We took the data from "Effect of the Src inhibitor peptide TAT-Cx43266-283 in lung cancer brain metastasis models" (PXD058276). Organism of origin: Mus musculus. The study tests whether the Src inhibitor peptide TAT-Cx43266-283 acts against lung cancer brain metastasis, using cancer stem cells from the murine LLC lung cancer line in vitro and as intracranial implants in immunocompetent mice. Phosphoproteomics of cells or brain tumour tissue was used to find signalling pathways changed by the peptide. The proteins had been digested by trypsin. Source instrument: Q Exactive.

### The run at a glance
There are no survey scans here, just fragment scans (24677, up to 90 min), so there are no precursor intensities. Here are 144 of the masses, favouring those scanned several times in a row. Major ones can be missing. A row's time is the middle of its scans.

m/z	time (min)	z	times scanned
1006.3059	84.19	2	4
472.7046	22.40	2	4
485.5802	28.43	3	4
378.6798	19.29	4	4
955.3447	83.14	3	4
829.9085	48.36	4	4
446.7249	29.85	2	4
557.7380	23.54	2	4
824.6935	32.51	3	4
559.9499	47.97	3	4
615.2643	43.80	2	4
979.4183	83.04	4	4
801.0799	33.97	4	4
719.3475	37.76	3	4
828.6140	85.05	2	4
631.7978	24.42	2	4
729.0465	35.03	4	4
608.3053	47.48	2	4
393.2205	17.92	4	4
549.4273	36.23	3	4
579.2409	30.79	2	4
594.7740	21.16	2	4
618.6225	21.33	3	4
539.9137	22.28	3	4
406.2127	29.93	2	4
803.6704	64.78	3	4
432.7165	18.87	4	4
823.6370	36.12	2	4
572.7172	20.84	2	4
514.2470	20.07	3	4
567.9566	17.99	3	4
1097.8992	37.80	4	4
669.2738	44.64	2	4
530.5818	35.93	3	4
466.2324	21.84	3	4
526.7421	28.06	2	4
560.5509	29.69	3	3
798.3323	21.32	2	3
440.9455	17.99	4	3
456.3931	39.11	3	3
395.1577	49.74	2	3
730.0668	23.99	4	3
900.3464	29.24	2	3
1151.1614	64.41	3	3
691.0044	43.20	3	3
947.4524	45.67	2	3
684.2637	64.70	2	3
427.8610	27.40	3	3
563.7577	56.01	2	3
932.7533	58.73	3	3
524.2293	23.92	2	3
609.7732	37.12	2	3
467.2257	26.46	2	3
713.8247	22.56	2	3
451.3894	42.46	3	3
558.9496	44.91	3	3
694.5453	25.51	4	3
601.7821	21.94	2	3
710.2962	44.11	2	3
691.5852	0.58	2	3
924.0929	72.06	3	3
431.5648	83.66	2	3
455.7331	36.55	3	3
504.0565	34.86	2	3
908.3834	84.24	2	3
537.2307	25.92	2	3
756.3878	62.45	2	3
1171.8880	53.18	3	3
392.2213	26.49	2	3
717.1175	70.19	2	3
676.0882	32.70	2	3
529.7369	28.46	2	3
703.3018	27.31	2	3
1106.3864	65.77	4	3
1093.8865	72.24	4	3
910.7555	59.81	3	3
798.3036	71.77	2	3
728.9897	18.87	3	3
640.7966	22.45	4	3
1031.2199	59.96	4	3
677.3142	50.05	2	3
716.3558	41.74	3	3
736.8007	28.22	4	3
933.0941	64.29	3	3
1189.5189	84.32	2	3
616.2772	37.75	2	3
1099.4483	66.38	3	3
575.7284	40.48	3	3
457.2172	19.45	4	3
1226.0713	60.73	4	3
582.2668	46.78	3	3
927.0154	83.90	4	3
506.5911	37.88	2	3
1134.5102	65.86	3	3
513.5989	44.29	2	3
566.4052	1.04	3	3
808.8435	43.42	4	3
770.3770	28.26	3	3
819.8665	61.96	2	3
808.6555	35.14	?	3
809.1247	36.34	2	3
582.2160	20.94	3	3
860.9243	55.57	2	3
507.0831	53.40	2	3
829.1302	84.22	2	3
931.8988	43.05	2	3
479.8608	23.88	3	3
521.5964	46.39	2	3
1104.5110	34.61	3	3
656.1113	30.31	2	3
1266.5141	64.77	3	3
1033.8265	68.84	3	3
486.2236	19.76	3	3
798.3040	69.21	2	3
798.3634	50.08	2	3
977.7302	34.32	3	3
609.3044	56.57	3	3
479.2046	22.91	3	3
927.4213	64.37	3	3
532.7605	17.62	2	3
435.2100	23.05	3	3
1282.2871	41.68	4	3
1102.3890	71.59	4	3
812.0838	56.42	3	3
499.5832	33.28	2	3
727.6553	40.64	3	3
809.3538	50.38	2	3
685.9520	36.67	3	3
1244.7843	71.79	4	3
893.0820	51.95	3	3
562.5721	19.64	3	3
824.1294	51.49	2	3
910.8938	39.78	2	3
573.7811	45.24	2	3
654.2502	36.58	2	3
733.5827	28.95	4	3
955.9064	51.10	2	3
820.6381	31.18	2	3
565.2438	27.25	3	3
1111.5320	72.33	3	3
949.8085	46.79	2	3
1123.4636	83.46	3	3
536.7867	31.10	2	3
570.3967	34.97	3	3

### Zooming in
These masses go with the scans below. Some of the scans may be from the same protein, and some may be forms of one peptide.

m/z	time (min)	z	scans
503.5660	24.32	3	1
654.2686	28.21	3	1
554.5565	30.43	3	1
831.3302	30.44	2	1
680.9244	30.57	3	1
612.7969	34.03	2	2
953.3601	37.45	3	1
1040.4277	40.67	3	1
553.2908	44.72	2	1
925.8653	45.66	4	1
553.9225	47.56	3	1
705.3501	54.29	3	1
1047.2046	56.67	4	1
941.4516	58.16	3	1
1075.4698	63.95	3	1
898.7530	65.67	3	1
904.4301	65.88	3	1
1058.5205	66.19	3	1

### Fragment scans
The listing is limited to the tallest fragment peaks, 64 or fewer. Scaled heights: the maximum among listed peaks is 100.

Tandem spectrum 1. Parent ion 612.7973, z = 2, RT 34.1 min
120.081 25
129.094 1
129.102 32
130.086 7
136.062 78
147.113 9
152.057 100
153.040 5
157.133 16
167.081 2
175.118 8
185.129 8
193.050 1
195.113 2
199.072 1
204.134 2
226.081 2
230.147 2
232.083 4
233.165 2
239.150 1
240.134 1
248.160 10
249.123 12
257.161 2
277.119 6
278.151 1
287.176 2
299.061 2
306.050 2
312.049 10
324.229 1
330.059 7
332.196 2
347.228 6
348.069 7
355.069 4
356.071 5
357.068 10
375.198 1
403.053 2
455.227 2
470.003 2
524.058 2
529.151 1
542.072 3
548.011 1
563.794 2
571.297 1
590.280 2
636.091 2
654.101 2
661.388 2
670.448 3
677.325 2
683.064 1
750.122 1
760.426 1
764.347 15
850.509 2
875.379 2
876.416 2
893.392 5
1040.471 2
Likeliest peptide: ALFESSTNNNK - very high, 99%
Peak identities: 120.081 = immonium F, 129.102 = y1-H2O+, 130.086 = y1-NH3+, 147.113 = y1+, 157.133 = a2+, 185.129 = b2+, 332.196 = b3+, 375.198 = y3+, 590.280 = y5+, 677.325 = y6+, 764.347 = y7+, 875.379 = y8-H2O+, 893.392 = y8+, 1040.471 = y9+

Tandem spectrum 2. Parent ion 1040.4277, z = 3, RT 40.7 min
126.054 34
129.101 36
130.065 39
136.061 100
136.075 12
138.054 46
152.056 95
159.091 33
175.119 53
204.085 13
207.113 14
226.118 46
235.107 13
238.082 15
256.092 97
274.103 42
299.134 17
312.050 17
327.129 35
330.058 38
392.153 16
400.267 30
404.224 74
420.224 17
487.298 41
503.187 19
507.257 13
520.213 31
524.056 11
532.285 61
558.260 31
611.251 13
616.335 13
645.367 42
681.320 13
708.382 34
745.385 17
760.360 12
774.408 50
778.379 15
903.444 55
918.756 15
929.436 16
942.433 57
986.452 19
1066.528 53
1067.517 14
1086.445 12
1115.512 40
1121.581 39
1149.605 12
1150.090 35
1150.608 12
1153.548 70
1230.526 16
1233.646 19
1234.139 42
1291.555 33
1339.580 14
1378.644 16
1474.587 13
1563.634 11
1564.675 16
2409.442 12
Likeliest peptide: SAGGGGGGGAGGGGGGGGGSSSGGGS[Phospho]PQSYEELQTQR - low, 55%; else S[Phospho]AGGGGGGGAGGGGGGGGGSSSGGGSPQSYEELQTQR - very low, 10%; else SAGGGGGGGAGGGGGGGGGSSS[Phospho]GGGSPQSYEELQTQR - very low, 10%; else SAGGGGGGGAGGGGGGGGGSS[Phospho]SGGGSPQSYEELQTQR - very low, 10%
Peak identities (first sequence): 136.075 = immonium Y, 175.119 = y1+, 404.224 = y3+, 532.285 = y4+, 611.251 = b10-H2O+, 645.367 = y5+, 681.320 = y11-NH3++, 774.408 = y6+, 903.444 = y7+, 1153.548 = y9+, 1378.644 = y11+

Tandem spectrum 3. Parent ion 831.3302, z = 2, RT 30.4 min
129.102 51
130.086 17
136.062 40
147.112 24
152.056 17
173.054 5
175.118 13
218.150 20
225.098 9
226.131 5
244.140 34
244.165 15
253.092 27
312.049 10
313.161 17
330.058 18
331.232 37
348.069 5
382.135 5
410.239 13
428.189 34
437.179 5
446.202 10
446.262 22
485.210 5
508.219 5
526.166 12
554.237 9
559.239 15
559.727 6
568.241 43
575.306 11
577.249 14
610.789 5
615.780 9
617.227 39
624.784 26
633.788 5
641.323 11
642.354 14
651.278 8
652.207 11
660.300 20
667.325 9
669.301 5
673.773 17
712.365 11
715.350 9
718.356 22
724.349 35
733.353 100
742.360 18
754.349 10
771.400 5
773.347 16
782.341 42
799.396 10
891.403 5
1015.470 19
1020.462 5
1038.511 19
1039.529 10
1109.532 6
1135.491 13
Likeliest peptide: RSS[Phospho]DGS[Phospho]LSHEDLAK - moderate, 75%; else RS[Phospho]SDGS[Phospho]LSHEDLAK - very low, 20%
Peak identities (first sequence): 129.102 = y1-H2O+, 130.086 = y1-NH3+, 147.112 = y1+, 218.150 = y2+, 226.131 = b2-H2O+, 244.140 = b2+, 313.161 = b3-H3PO4+, 331.232 = y3+, 382.135 = int. HED, 428.189 = b4-H3PO4+, 446.262 = y4+, 485.210 = b5-H3PO4+, 526.166 = b4+, 575.306 = y5+, 617.227 = b11-H3PO4++, 652.207 = b6-H3PO4+, 673.773 = b12-H3PO4++, 712.365 = y6+, 782.341 = precursor-H3PO4++, 799.396 = y7+, 1038.511 = y10-H3PO4+

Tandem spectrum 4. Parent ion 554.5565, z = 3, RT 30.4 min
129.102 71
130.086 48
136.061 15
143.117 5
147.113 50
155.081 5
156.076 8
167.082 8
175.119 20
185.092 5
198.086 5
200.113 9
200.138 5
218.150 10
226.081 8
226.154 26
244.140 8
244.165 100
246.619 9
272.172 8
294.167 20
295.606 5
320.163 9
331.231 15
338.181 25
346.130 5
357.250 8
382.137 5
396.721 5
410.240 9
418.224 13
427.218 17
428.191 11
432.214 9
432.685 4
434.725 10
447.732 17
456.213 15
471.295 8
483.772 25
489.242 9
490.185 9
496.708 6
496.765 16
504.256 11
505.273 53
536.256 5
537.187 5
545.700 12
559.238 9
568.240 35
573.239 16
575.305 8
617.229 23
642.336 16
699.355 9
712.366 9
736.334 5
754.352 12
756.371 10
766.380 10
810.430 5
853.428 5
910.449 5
Likeliest peptide: RSS[Phospho]DGSLS[Phospho]HEDLAK - low, 50%; else RSSDGS[Phospho]LS[Phospho]HEDLAK - very low, 25%; else RSS[Phospho]DGS[Phospho]LSHEDLAK - very low, 15%; else RS[Phospho]SDGSLS[Phospho]HEDLAK - very low, 5%
Peak identities (first sequence): 129.102 = y1-H2O+, 130.086 = y1-NH3+, 147.113 = y1+, 200.138 = y2-H2O+, 218.150 = y2+, 244.140 = b2+, 331.231 = y3+, 382.137 = int. HED, 428.191 = b4-H3PO4+, 447.732 = y8-H3PO4++, 575.305 = y5+, 617.229 = b11-H3PO4++, 712.366 = y6+

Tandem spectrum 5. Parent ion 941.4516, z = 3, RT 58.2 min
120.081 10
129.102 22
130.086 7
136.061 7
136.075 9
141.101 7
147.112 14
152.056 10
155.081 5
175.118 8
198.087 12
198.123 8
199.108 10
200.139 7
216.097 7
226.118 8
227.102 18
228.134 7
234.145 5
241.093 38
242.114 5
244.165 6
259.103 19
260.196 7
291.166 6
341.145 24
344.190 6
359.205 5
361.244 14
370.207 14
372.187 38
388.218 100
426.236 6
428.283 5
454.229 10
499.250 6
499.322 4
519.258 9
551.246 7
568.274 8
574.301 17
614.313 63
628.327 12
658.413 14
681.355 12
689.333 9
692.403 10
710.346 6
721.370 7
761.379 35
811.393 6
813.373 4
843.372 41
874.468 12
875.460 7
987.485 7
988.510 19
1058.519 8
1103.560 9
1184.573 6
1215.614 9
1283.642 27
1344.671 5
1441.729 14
Likeliest peptide: KAVGSMPTAGSAGS[Phospho]VPENLNLFPEPGSK - high, 95%
Peak identities: 120.081 = immonium F, 129.102 = y1-H2O+, 130.086 = y1-NH3+, 141.101 = b3-H2O++, 147.112 = y1+, 155.081 = int. PG, 198.087 = int. AGS-H2O, 199.108 = int. PT, 200.139 = b2+, 216.097 = int. AGS, 227.102 = int. PE, 228.134 = int. NL, 234.145 = y2+, 242.114 = int. PGS, 291.166 = y3+, 341.145 = int. PEN, 370.207 = y4-H2O+, 372.187 = y7-H2O++, 388.218 = y4+, 426.236 = b5-NH3+, 454.229 = int. PENL, 499.250 = y5-H2O+, 568.274 = int. PENLN, 574.301 = b6+, 614.313 = y6+, 681.355 = int. PENLNL, 721.370 = y13++, 761.379 = y7+, 874.468 = y8+, 987.485 = b11+, 988.510 = y9+, 1058.519 = b12+, 1184.573 = b14-H3PO4+, 1283.642 = b15-H3PO4+, 1344.671 = y12+, 1441.729 = y13+

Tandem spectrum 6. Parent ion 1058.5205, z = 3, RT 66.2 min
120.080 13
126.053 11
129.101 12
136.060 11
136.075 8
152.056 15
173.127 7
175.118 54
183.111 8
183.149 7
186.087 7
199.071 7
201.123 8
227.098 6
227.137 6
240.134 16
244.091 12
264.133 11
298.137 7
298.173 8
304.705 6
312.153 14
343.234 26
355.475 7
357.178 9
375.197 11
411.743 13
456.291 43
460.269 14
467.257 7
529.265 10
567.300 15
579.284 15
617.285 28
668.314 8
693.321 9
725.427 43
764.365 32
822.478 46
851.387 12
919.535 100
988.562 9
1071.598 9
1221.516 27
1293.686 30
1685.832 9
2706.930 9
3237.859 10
Likeliest peptide: LSGINEIPRPFS[Phospho]PPVTSNTS[Phospho]PPPTAPLAR - low, 40%; else LS[Phospho]GINEIPRPFSPPVTSNTS[Phospho]PPPTAPLAR - very low, 30%
Peak identities (first sequence): 120.080 = immonium F, 173.127 = a2+, 175.118 = y1+, 183.111 = b2-H2O+, 201.123 = b2+, 240.134 = b3-H2O+, 244.091 = int. NE, 298.173 = int. PVT, 357.178 = int. INE, 411.743 = y8++, 456.291 = y4+, 460.269 = y9++, 467.257 = b5-H2O+, 725.427 = y7+, 822.478 = y8+, 919.535 = y9+, 988.562 = y10-H3PO4+, 1293.686 = b12-H3PO4+, 1685.832 = y16+

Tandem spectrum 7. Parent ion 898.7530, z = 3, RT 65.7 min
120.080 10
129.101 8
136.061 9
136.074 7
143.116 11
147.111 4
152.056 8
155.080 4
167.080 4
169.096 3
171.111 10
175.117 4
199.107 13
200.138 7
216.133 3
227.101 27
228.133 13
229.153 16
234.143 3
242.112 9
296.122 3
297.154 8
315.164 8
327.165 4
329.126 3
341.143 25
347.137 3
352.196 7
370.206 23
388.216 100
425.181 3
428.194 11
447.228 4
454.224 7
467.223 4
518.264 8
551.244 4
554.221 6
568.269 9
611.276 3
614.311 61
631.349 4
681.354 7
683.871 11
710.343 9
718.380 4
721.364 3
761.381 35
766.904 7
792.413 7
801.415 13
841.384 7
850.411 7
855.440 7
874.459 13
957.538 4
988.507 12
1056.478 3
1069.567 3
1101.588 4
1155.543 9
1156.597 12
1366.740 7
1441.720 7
Against scan 5, this peptide measures about 128.10 Da lighter. Shared peaks include scan 5's y2+, y4+, y6+, y7+, y8+, y9+, y13+ and y13++.
Likeliest peptide: AVGSMPTAGSAGS[Phospho]VPENLNLFPEPGSK - low, 50%; else AVGSMPTAGS[Phospho]AGSVPENLNLFPEPGSK - very low, 25%; else AVGSMPT[Phospho]AGSAGSVPENLNLFPEPGSK - very low, 15%
Peak identities (first sequence): 120.080 = immonium F, 129.101 = y1-H2O+, 143.116 = a2+, 147.111 = y1+, 155.080 = int. PG, 171.111 = b2+, 199.107 = int. PT, 200.138 = a3+, 216.133 = y2-H2O+, 227.101 = int. PE, 228.133 = b3+, 234.143 = y2+, 242.112 = int. PGS, 297.154 = b4-H2O+, 315.164 = b4+, 327.165 = int. PTAG, 341.143 = int. PEN, 370.206 = y4-H2O+, 388.216 = y4+, 428.194 = b5-H2O+, 454.224 = int. PENL, 568.269 = int. PENLN, 614.311 = y6+, 681.354 = int. PENLNL, 721.364 = y13++, 761.381 = y7+, 841.384 = b10-H2O+, 874.459 = y8+, 988.507 = y9+, 1056.478 = b13-H3PO4+, 1101.588 = y10+, 1155.543 = b14-H3PO4+, 1441.720 = y13+

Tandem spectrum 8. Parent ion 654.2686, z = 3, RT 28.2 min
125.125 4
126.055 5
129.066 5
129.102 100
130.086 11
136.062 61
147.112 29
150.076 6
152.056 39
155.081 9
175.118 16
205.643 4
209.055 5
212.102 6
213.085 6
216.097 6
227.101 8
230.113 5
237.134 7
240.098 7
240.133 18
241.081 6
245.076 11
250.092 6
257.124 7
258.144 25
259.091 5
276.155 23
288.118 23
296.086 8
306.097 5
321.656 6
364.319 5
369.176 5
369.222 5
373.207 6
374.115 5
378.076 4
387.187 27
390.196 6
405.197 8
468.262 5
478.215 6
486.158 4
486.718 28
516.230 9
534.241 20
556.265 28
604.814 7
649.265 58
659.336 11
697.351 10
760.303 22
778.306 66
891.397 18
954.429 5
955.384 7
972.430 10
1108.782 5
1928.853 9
Likeliest peptide: KKASEDES[Phospho]DLEDEEEK - high, 90%; else KKAS[Phospho]EDESDLEDEEEK - very low, 10%
Peak identities (first sequence): 129.102 = b2++, 130.086 = y1-NH3+, 147.112 = y1+, 241.081 = int. EE-H2O, 245.076 = int. ED, 258.144 = y2-H2O+, 259.091 = int. EE, 276.155 = y2+, 288.118 = int. ASE, 321.656 = b6-NH3++, 387.187 = y3-H2O+, 405.197 = y3+, 486.718 = b9-H3PO4++, 516.230 = y4-H2O+, 534.241 = y4+, 649.265 = y5+, 659.336 = b6+, 760.303 = y6-H2O+, 778.306 = y6+, 891.397 = y7+, 955.384 = b8+, 972.430 = b9-H3PO4+

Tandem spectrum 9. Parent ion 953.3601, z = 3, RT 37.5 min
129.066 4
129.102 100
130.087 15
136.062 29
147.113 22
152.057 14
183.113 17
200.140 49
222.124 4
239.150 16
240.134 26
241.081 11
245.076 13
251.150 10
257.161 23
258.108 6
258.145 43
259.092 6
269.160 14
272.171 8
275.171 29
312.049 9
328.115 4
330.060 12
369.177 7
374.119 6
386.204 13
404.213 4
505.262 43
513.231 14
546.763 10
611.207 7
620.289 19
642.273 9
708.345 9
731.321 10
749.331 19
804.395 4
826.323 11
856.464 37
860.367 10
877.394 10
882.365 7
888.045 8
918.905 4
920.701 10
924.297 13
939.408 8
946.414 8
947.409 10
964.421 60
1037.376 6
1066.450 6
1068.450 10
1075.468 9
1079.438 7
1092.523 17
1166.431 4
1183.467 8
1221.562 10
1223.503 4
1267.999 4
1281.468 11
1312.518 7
Likeliest peptide: KAS[Phospho]EDES[Phospho]DLEDEEEKSQEDTEQK - very high, 99%
Peak identities: 129.102 = y1-H2O+, 130.087 = y1-NH3+, 147.113 = y1+, 183.113 = b2-NH3+, 200.140 = b2+, 241.081 = int. EE-H2O, 245.076 = int. ED, 257.161 = y2-H2O+, 258.108 = int. QE, 258.145 = y2-NH3+, 259.092 = int. EE, 269.160 = b3-H3PO4+, 275.171 = y2+, 374.119 = int. EDE, 386.204 = y3-H2O+, 404.213 = y3+, 505.262 = y4+, 513.231 = b5-H3PO4+, 546.763 = y9++, 611.207 = b5+, 620.289 = y5+, 642.273 = b6-H3PO4+, 731.321 = y6-H2O+, 749.331 = y6+, 860.367 = y7-NH3+, 877.394 = y7+, 918.905 = y15++, 920.701 = precursor-H3PO4+++, 924.297 = b8-H3PO4+, 946.414 = y8-H2O+, 964.421 = y8+, 1037.376 = b9-H3PO4+, 1092.523 = y9+, 1166.431 = b10-H3PO4+, 1221.562 = y10+

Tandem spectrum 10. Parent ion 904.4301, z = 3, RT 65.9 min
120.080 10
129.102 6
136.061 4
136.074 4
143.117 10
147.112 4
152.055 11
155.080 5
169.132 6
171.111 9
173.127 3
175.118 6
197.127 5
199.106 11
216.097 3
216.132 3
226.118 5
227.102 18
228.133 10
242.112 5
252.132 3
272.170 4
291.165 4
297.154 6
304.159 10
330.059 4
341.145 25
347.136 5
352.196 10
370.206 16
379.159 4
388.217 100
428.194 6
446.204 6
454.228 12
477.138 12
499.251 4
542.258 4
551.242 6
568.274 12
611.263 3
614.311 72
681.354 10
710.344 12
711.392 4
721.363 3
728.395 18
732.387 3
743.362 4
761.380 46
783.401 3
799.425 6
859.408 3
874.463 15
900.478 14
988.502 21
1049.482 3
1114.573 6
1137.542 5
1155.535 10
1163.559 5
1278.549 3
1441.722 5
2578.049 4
Likeliest peptide: AVGSM[Oxidation]PTAGSAGS[Phospho]VPENLNLFPEPGSK at M+1 - very low, 35%; else AVGS[Phospho]M[Oxidation]PTAGSAGSVPENLNLFPEPGSK at M+1 - very low, 20%; else AVGSMP[Oxidation]T[Phospho]AGSAGSVPENLNLFPEPGSK at M+1 - very low, 15%; else AVGSM[Oxidation]PTAGS[Phospho]AGSVPENLNLFPEPGSK at M+1 - very low, 10%
Peak identities (first sequence): 120.080 = immonium F, 129.102 = y1-H2O+, 143.117 = a2+, 147.112 = y1+, 155.080 = int. PG, 169.132 = int. VP-CO, 171.111 = b2+, 197.127 = int. VP, 199.106 = int. PT, 216.097 = int. AGS, 216.132 = y2-H2O+, 227.102 = int. PE, 228.133 = b3+, 242.112 = int. PGS, 291.165 = y3+, 297.154 = b4-H2O+, 341.145 = int. PEN, 370.206 = y4-H2O+, 388.217 = y4+, 454.228 = int. PENL, 499.251 = y5-H2O+, 614.311 = y6+, 681.354 = int. PENLNL, 721.363 = y13++, 743.362 = y7-H2O+, 761.380 = y7+, 874.463 = y8+, 988.502 = y9+, 1441.722 = y13+

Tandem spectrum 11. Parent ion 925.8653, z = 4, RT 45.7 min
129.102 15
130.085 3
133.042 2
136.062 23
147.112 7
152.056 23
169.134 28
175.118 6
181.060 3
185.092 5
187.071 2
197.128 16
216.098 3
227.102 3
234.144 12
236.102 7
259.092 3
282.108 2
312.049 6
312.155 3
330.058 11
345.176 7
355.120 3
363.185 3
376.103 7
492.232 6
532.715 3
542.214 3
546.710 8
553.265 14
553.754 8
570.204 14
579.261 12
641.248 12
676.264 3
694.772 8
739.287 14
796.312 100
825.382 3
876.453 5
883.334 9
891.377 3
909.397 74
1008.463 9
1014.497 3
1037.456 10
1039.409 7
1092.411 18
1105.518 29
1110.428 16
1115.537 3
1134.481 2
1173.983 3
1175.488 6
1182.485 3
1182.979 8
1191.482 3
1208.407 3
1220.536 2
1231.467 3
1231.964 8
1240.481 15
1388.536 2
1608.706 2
Likeliest peptide: SQGC[Carbamidomethyl]HPESSS[Phospho]APSS[Phospho]PDALHTDTADPVLGC[Carbamidomethyl]SEESK - very low, 35%; else SQGC[Carbamidomethyl]HPESS[Phospho]SAPSS[Phospho]PDALHTDTADPVLGC[Carbamidomethyl]SEESK - very low, 35%; else SQGC[Carbamidomethyl]HPESSS[Phospho]APS[Phospho]SPDALHTDTADPVLGC[Carbamidomethyl]SEESK - very low, 10%; else SQGC[Carbamidomethyl]HPESS[Phospho]SAPS[Phospho]SPDALHTDTADPVLGC[Carbamidomethyl]SEESK - very low, 10%
Peak identities (first sequence): 129.102 = y1-H2O+, 130.085 = y1-NH3+, 133.042 = immonium C(cam), 147.112 = y1+, 169.134 = int. PV-CO, 185.092 = int. PS, 187.071 = int. DA, 197.128 = int. PV, 216.098 = b2+, 227.102 = int. PE, 234.144 = y2+, 259.092 = int. EE, 312.155 = int. DPV, 345.176 = y3-H2O+, 355.120 = int. GC[Carbamidomethyl]H, 363.185 = y3+, 492.232 = y4+, 542.214 = a5+, 553.265 = y10++, 570.204 = b5+, 579.261 = y5+, 739.287 = y6+, 796.312 = b7+, 883.334 = b8+, 891.377 = y8-H2O+, 909.397 = y8+, 1008.463 = y9+, 1105.518 = y10+, 1110.428 = b11-H3PO4+, 1208.407 = b11+, 1220.536 = y11+, 1231.964 = b23-H2O++, 1608.706 = y15+

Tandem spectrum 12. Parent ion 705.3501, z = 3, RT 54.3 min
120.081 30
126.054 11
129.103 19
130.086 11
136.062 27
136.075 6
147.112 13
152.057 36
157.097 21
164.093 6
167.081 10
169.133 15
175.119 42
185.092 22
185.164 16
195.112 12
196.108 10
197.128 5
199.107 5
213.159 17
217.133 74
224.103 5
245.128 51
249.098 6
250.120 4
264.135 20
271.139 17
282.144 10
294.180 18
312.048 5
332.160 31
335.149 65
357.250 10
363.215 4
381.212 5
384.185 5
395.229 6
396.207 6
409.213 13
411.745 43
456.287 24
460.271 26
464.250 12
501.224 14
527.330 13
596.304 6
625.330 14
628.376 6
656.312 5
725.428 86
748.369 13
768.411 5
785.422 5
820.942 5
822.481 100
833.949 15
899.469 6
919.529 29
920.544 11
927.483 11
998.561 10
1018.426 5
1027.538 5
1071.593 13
Likeliest peptide: PFSPPVTSNTS[Phospho]PPPTAPLAR - low, 55%; else PFSPPVTS[Phospho]NTSPPPTAPLAR - very low, 20%; else PFSPPVTSNT[Phospho]SPPPTAPLAR - very low, 10%; else PFSPPVT[Phospho]SNTSPPPTAPLAR - very low, 10%
Peak identities (first sequence): 120.081 = immonium F, 157.097 = int. SP-CO, 167.081 = int. SP-H2O, 169.133 = int. PV-CO, 175.119 = y1+, 185.092 = int. SP, 195.112 = int. PP, 197.128 = int. PV, 199.107 = int. PT, 217.133 = a2+, 245.128 = b2+, 264.135 = int. SPP-H2O, 282.144 = int. SPP, 294.180 = int. PPV, 332.160 = b3+, 363.215 = y7++, 381.212 = int. SPPV, 395.229 = int. PPVT, 411.745 = y8++, 456.287 = y4+, 460.271 = y9++, 464.250 = int. PPPTA, 527.330 = y5+, 596.304 = int. PPVTSN, 625.330 = b6+, 628.376 = y6+, 725.428 = y7+, 822.481 = y8+, 919.529 = y9+

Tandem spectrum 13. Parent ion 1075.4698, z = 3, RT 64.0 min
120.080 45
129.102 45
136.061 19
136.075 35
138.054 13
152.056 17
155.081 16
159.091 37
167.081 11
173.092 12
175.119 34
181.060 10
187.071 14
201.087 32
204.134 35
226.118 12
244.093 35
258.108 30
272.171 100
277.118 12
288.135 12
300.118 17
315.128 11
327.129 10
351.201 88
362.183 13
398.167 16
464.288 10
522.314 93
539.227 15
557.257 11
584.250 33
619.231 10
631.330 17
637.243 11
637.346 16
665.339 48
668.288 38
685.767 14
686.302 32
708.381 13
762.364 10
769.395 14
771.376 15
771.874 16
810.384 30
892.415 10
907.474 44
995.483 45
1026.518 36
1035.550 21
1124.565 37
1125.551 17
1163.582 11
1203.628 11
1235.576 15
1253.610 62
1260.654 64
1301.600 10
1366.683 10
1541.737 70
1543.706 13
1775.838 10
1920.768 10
Likeliest peptide: GGEATWSGSEFEISFPDS[Phospho]PGAQAQADHLPR - high, 90%
Peak identities: 120.080 = immonium F, 155.081 = int. PG, 159.091 = immonium W, 173.092 = int. AT, 175.119 = y1+, 187.071 = int. GE, 201.087 = int. EA, 226.118 = int. PGA, 244.093 = b3+, 258.108 = int. GEA, 272.171 = y2+, 277.118 = int. EF, 288.135 = int. TW, 315.128 = b4+, 398.167 = b5-H2O+, 522.314 = y4+, 584.250 = b6-H2O+, 637.346 = y5+, 665.339 = y13-H3PO4++, 708.381 = y6+, 771.376 = y15-H3PO4++, 771.874 = y15-H3PO4++ M+1, 907.474 = y8+, 1035.550 = y9+, 1163.582 = y11+, 1260.654 = y12+, 1541.737 = y15-H3PO4+, 1775.838 = y17-H3PO4+

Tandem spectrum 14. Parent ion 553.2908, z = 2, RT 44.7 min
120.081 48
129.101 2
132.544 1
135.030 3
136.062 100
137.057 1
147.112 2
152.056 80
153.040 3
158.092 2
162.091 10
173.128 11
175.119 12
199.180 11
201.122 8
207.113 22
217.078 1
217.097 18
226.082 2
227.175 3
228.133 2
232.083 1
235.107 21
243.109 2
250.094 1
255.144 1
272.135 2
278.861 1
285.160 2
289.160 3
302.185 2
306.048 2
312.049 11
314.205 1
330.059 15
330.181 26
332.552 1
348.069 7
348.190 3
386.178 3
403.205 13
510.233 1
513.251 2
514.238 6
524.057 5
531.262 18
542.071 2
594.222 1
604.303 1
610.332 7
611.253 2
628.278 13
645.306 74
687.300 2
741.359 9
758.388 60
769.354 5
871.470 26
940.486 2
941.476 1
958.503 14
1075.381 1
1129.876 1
Likeliest peptide: FTVNIAGNNR - low, 50%; else FTVINAGNNR - low, 45%
Peak identities (first sequence): 120.081 = immonium F, 158.092 = y1-NH3+, 175.119 = y1+, 243.109 = int. AGN, 272.135 = y2-NH3+, 289.160 = y2+, 330.181 = b3-H2O+, 348.190 = b3+, 386.178 = y3-NH3+, 403.205 = y3+, 514.238 = y5-NH3+, 531.262 = y5+, 741.359 = y7-NH3+, 758.388 = y7+, 940.486 = y9-H2O+, 941.476 = y9-NH3+, 958.503 = y9+

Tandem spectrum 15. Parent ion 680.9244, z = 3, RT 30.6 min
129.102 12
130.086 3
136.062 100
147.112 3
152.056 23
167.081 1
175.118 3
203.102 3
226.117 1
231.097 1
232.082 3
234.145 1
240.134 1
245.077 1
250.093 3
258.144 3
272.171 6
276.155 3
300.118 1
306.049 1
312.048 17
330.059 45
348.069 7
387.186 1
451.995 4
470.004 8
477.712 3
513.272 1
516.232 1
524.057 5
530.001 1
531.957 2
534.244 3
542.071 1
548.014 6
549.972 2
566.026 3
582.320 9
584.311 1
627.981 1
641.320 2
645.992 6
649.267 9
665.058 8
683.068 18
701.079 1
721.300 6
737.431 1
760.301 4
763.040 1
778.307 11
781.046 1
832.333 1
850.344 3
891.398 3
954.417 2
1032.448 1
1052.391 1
Against scan 8, the neutral mass is about 79.97 Da heavier. The peaks in common include that scan's b2++, y1+, y2+, y4+, y5+, y6+ and y7+.
Likeliest peptide: KKAS[Phospho]EDES[Phospho]DLEDEEEK - very high, 99%
Peak identities: 129.102 = b2++, 130.086 = y1-NH3+, 147.112 = y1+, 203.102 = y3++, 258.144 = y2-H2O+, 276.155 = y2+, 387.186 = y3-H2O+, 516.232 = y4-H2O+, 534.244 = y4+, 641.320 = b6-H3PO4+, 649.267 = y5+, 721.300 = b6-H2O+, 760.301 = y6-H2O+, 778.307 = y6+, 850.344 = b7-H2O+, 891.398 = y7+, 1052.391 = b9-H3PO4+

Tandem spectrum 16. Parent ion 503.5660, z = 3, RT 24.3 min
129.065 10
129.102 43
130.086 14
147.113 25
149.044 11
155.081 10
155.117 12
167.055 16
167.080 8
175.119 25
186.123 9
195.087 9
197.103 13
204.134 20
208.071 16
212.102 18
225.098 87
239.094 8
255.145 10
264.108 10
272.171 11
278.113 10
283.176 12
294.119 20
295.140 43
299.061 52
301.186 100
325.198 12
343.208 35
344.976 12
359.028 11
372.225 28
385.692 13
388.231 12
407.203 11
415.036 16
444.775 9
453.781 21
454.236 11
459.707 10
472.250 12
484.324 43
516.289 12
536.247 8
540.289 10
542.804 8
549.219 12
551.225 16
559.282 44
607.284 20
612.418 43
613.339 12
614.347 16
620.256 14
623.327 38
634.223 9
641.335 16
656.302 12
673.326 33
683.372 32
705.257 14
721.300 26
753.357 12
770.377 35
Likeliest peptide: RVS[Phospho]GSATPNSEAPR - high, 90%; else RVSGS[Phospho]ATPNSEAPR - very low, 5%
Peak identities (first sequence): 175.119 = y1+, 255.145 = y2-NH3+, 272.171 = y2+, 325.198 = b3-H3PO4+, 343.208 = y3+, 385.692 = y7++, 454.236 = y4-H2O+, 472.250 = y4+, 540.289 = b6-H3PO4+, 549.219 = b5-H2O+, 559.282 = y5+, 620.256 = b6-H2O+, 641.335 = b7-H3PO4+, 656.302 = y6-NH3+, 673.326 = y6+, 721.300 = b7-H2O+, 753.357 = y7-NH3+, 770.377 = y7+

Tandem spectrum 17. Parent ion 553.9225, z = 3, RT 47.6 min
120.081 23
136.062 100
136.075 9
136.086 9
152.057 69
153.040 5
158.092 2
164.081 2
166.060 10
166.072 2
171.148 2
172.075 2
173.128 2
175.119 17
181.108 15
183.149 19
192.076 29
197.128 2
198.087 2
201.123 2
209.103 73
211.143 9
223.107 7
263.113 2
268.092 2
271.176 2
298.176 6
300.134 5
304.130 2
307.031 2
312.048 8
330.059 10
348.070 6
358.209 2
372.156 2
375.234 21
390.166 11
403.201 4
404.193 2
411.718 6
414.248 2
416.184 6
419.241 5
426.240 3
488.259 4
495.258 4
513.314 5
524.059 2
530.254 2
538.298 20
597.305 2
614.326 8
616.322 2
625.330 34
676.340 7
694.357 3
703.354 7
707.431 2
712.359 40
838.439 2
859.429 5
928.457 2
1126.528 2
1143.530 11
Likeliest peptide: AHPLS[Phospho]QSFSSYSIR - low, 60%; else AHPLSQS[Phospho]FSSYSIR - low, 40%
Peak identities (first sequence): 120.081 = immonium F, 136.075 = immonium Y, 158.092 = y1-NH3+, 173.128 = int. SI-CO, 175.119 = y1+, 181.108 = a2+, 183.149 = int. PL-CO, 201.123 = int. SI, 209.103 = b2+, 211.143 = int. PL, 271.176 = y2-NH3+, 358.209 = y3-NH3+, 375.234 = y3+, 419.241 = b4+, 488.259 = b5-H3PO4+, 538.298 = y4+, 616.322 = b6-H3PO4+, 625.330 = y5+, 694.357 = y6-H2O+, 703.354 = b7-H3PO4+, 712.359 = y6+, 859.429 = y7+, 928.457 = y8-H2O+

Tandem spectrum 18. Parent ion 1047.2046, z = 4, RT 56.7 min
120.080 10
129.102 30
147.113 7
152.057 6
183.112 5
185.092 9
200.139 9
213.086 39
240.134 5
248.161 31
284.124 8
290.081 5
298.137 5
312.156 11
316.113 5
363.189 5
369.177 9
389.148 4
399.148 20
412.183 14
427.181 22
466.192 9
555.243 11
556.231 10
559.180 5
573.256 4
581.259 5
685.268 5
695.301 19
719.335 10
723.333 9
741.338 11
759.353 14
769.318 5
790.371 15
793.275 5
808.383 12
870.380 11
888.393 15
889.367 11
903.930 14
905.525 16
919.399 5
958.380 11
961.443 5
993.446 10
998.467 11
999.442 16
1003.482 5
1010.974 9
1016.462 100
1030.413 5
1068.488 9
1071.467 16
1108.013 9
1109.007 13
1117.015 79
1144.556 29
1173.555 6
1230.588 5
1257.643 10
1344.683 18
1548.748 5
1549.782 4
Likeliest peptide: EKDAESVEC[Carbamidomethyl]PDADS[Phospho]LNIPDVDEEGFSIKPEANQNDTK - very high, 98%
Peak identities: 120.080 = immonium F, 129.102 = y1-H2O+, 147.113 = y1+, 185.092 = int. PD-CO, 213.086 = int. PD, 240.134 = b2-H2O+, 248.161 = y2+, 284.124 = int. PDA, 290.081 = int. EC[Carbamidomethyl], 312.156 = int. PDV, 316.113 = int. DAE, 363.189 = y3+, 389.148 = int. VEC[Carbamidomethyl], 399.148 = int. PDAD, 412.183 = int. PEAN, 427.181 = b4-NH3+, 555.243 = b5-H2O+, 556.231 = b5-NH3+, 573.256 = b5+, 685.268 = int. PDVDEE, 719.335 = y6+, 741.338 = b7-H2O+, 759.353 = b7+, 790.371 = y7+, 870.380 = b8-H2O+, 888.393 = b8+, 903.930 = y16++, 919.399 = y8+, 961.443 = y17++, 998.467 = y9-H2O+, 999.442 = y9-NH3+, 1010.974 = y18++, 1016.462 = y9+, 1030.413 = b9-H2O+, 1068.488 = y19++, 1108.013 = y20-H2O++, 1117.015 = y20++, 1144.556 = y10+, 1173.555 = y21++, 1230.588 = y22++, 1257.643 = y11+, 1344.683 = y12+, 1548.748 = y14+

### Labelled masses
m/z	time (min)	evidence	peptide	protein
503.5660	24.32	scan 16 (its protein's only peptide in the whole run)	RVS[Phospho]GSATPNSEAPR (site uncertain)	Ddx51 (rests on one peptide)
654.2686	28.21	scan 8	KKASEDES[Phospho]DLEDEEEK (site uncertain)	Mcm3
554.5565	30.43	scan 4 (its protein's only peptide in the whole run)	RSS[Phospho]DGSLS[Phospho]HEDLAK (site uncertain)	Ppfia1 (rests on one peptide)
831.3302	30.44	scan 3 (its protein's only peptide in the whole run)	RSS[Phospho]DGS[Phospho]LSHEDLAK (site uncertain)	Ppfia1 (rests on one peptide)
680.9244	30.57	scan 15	KKAS[Phospho]EDES[Phospho]DLEDEEEK	Mcm3
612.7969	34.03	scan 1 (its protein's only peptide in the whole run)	ALFESSTNNNK	Myo6 (rests on one peptide)
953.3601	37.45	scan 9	KAS[Phospho]EDES[Phospho]DLEDEEEKSQEDTEQK	Mcm3
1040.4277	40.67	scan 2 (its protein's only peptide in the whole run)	SAGGGGGGGAGGGGGGGGGSSSGGGS[Phospho]PQSYEELQTQR (uncertain)	Twist1, if the peptide is right (rests on one peptide)
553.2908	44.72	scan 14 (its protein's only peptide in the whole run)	FTVNIAGNNR (uncertain)	Lrrc34, if the peptide is right (rests on one peptide)
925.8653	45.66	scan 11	SQGC[Carbamidomethyl]HPESSS[Phospho]APSS[Phospho]PDALHTDTADPVLGC[Carbamidomethyl]SEESK (site uncertain)	Aplf
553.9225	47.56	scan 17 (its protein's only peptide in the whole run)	AHPLS[Phospho]QSFSSYSIR (site uncertain)	Tpd52l2 (rests on one peptide)
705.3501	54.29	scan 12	PFSPPVTSNTS[Phospho]PPPTAPLAR (site uncertain)	Fcho2
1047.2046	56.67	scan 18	EKDAESVEC[Carbamidomethyl]PDADS[Phospho]LNIPDVDEEGFSIKPEANQNDTK	Fcho2
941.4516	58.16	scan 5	KAVGSMPTAGSAGS[Phospho]VPENLNLFPEPGSK	Smap2
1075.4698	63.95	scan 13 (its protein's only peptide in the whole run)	GGEATWSGSEFEISFPDS[Phospho]PGAQAQADHLPR	Gorasp1 (rests on one peptide)
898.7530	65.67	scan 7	AVGSMPTAGSAGS[Phospho]VPENLNLFPEPGSK (site uncertain)	Smap2
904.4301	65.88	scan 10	AVGSM[Oxidation]PTAGSAGS[Phospho]VPENLNLFPEPGSK at M+1 (site uncertain)	Smap2
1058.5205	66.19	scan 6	LSGINEIPRPFS[Phospho]PPVTSNTS[Phospho]PPPTAPLAR (only a guess)	Fcho2, if the peptide is right

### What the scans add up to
- Scans 5, 7 and 10: 2 peptides of Stromal membrane-associated protein 2 (Smap2, Q7TN29). These scans cover residues 226-253 of its 428 residues.
- Scans 8, 9 and 15: 2 peptides of DNA replication licensing factor MCM3 (Mcm3, P25206). These scans cover residues 665-688 of its 812 residues.
- Scans 12 and 18: 2 peptides of F-BAR domain only protein 2 (Fcho2, Q3UQN2). These scans cover residues 299-335 and 485-504 of its 809 residues. Scan 6 may belong here too.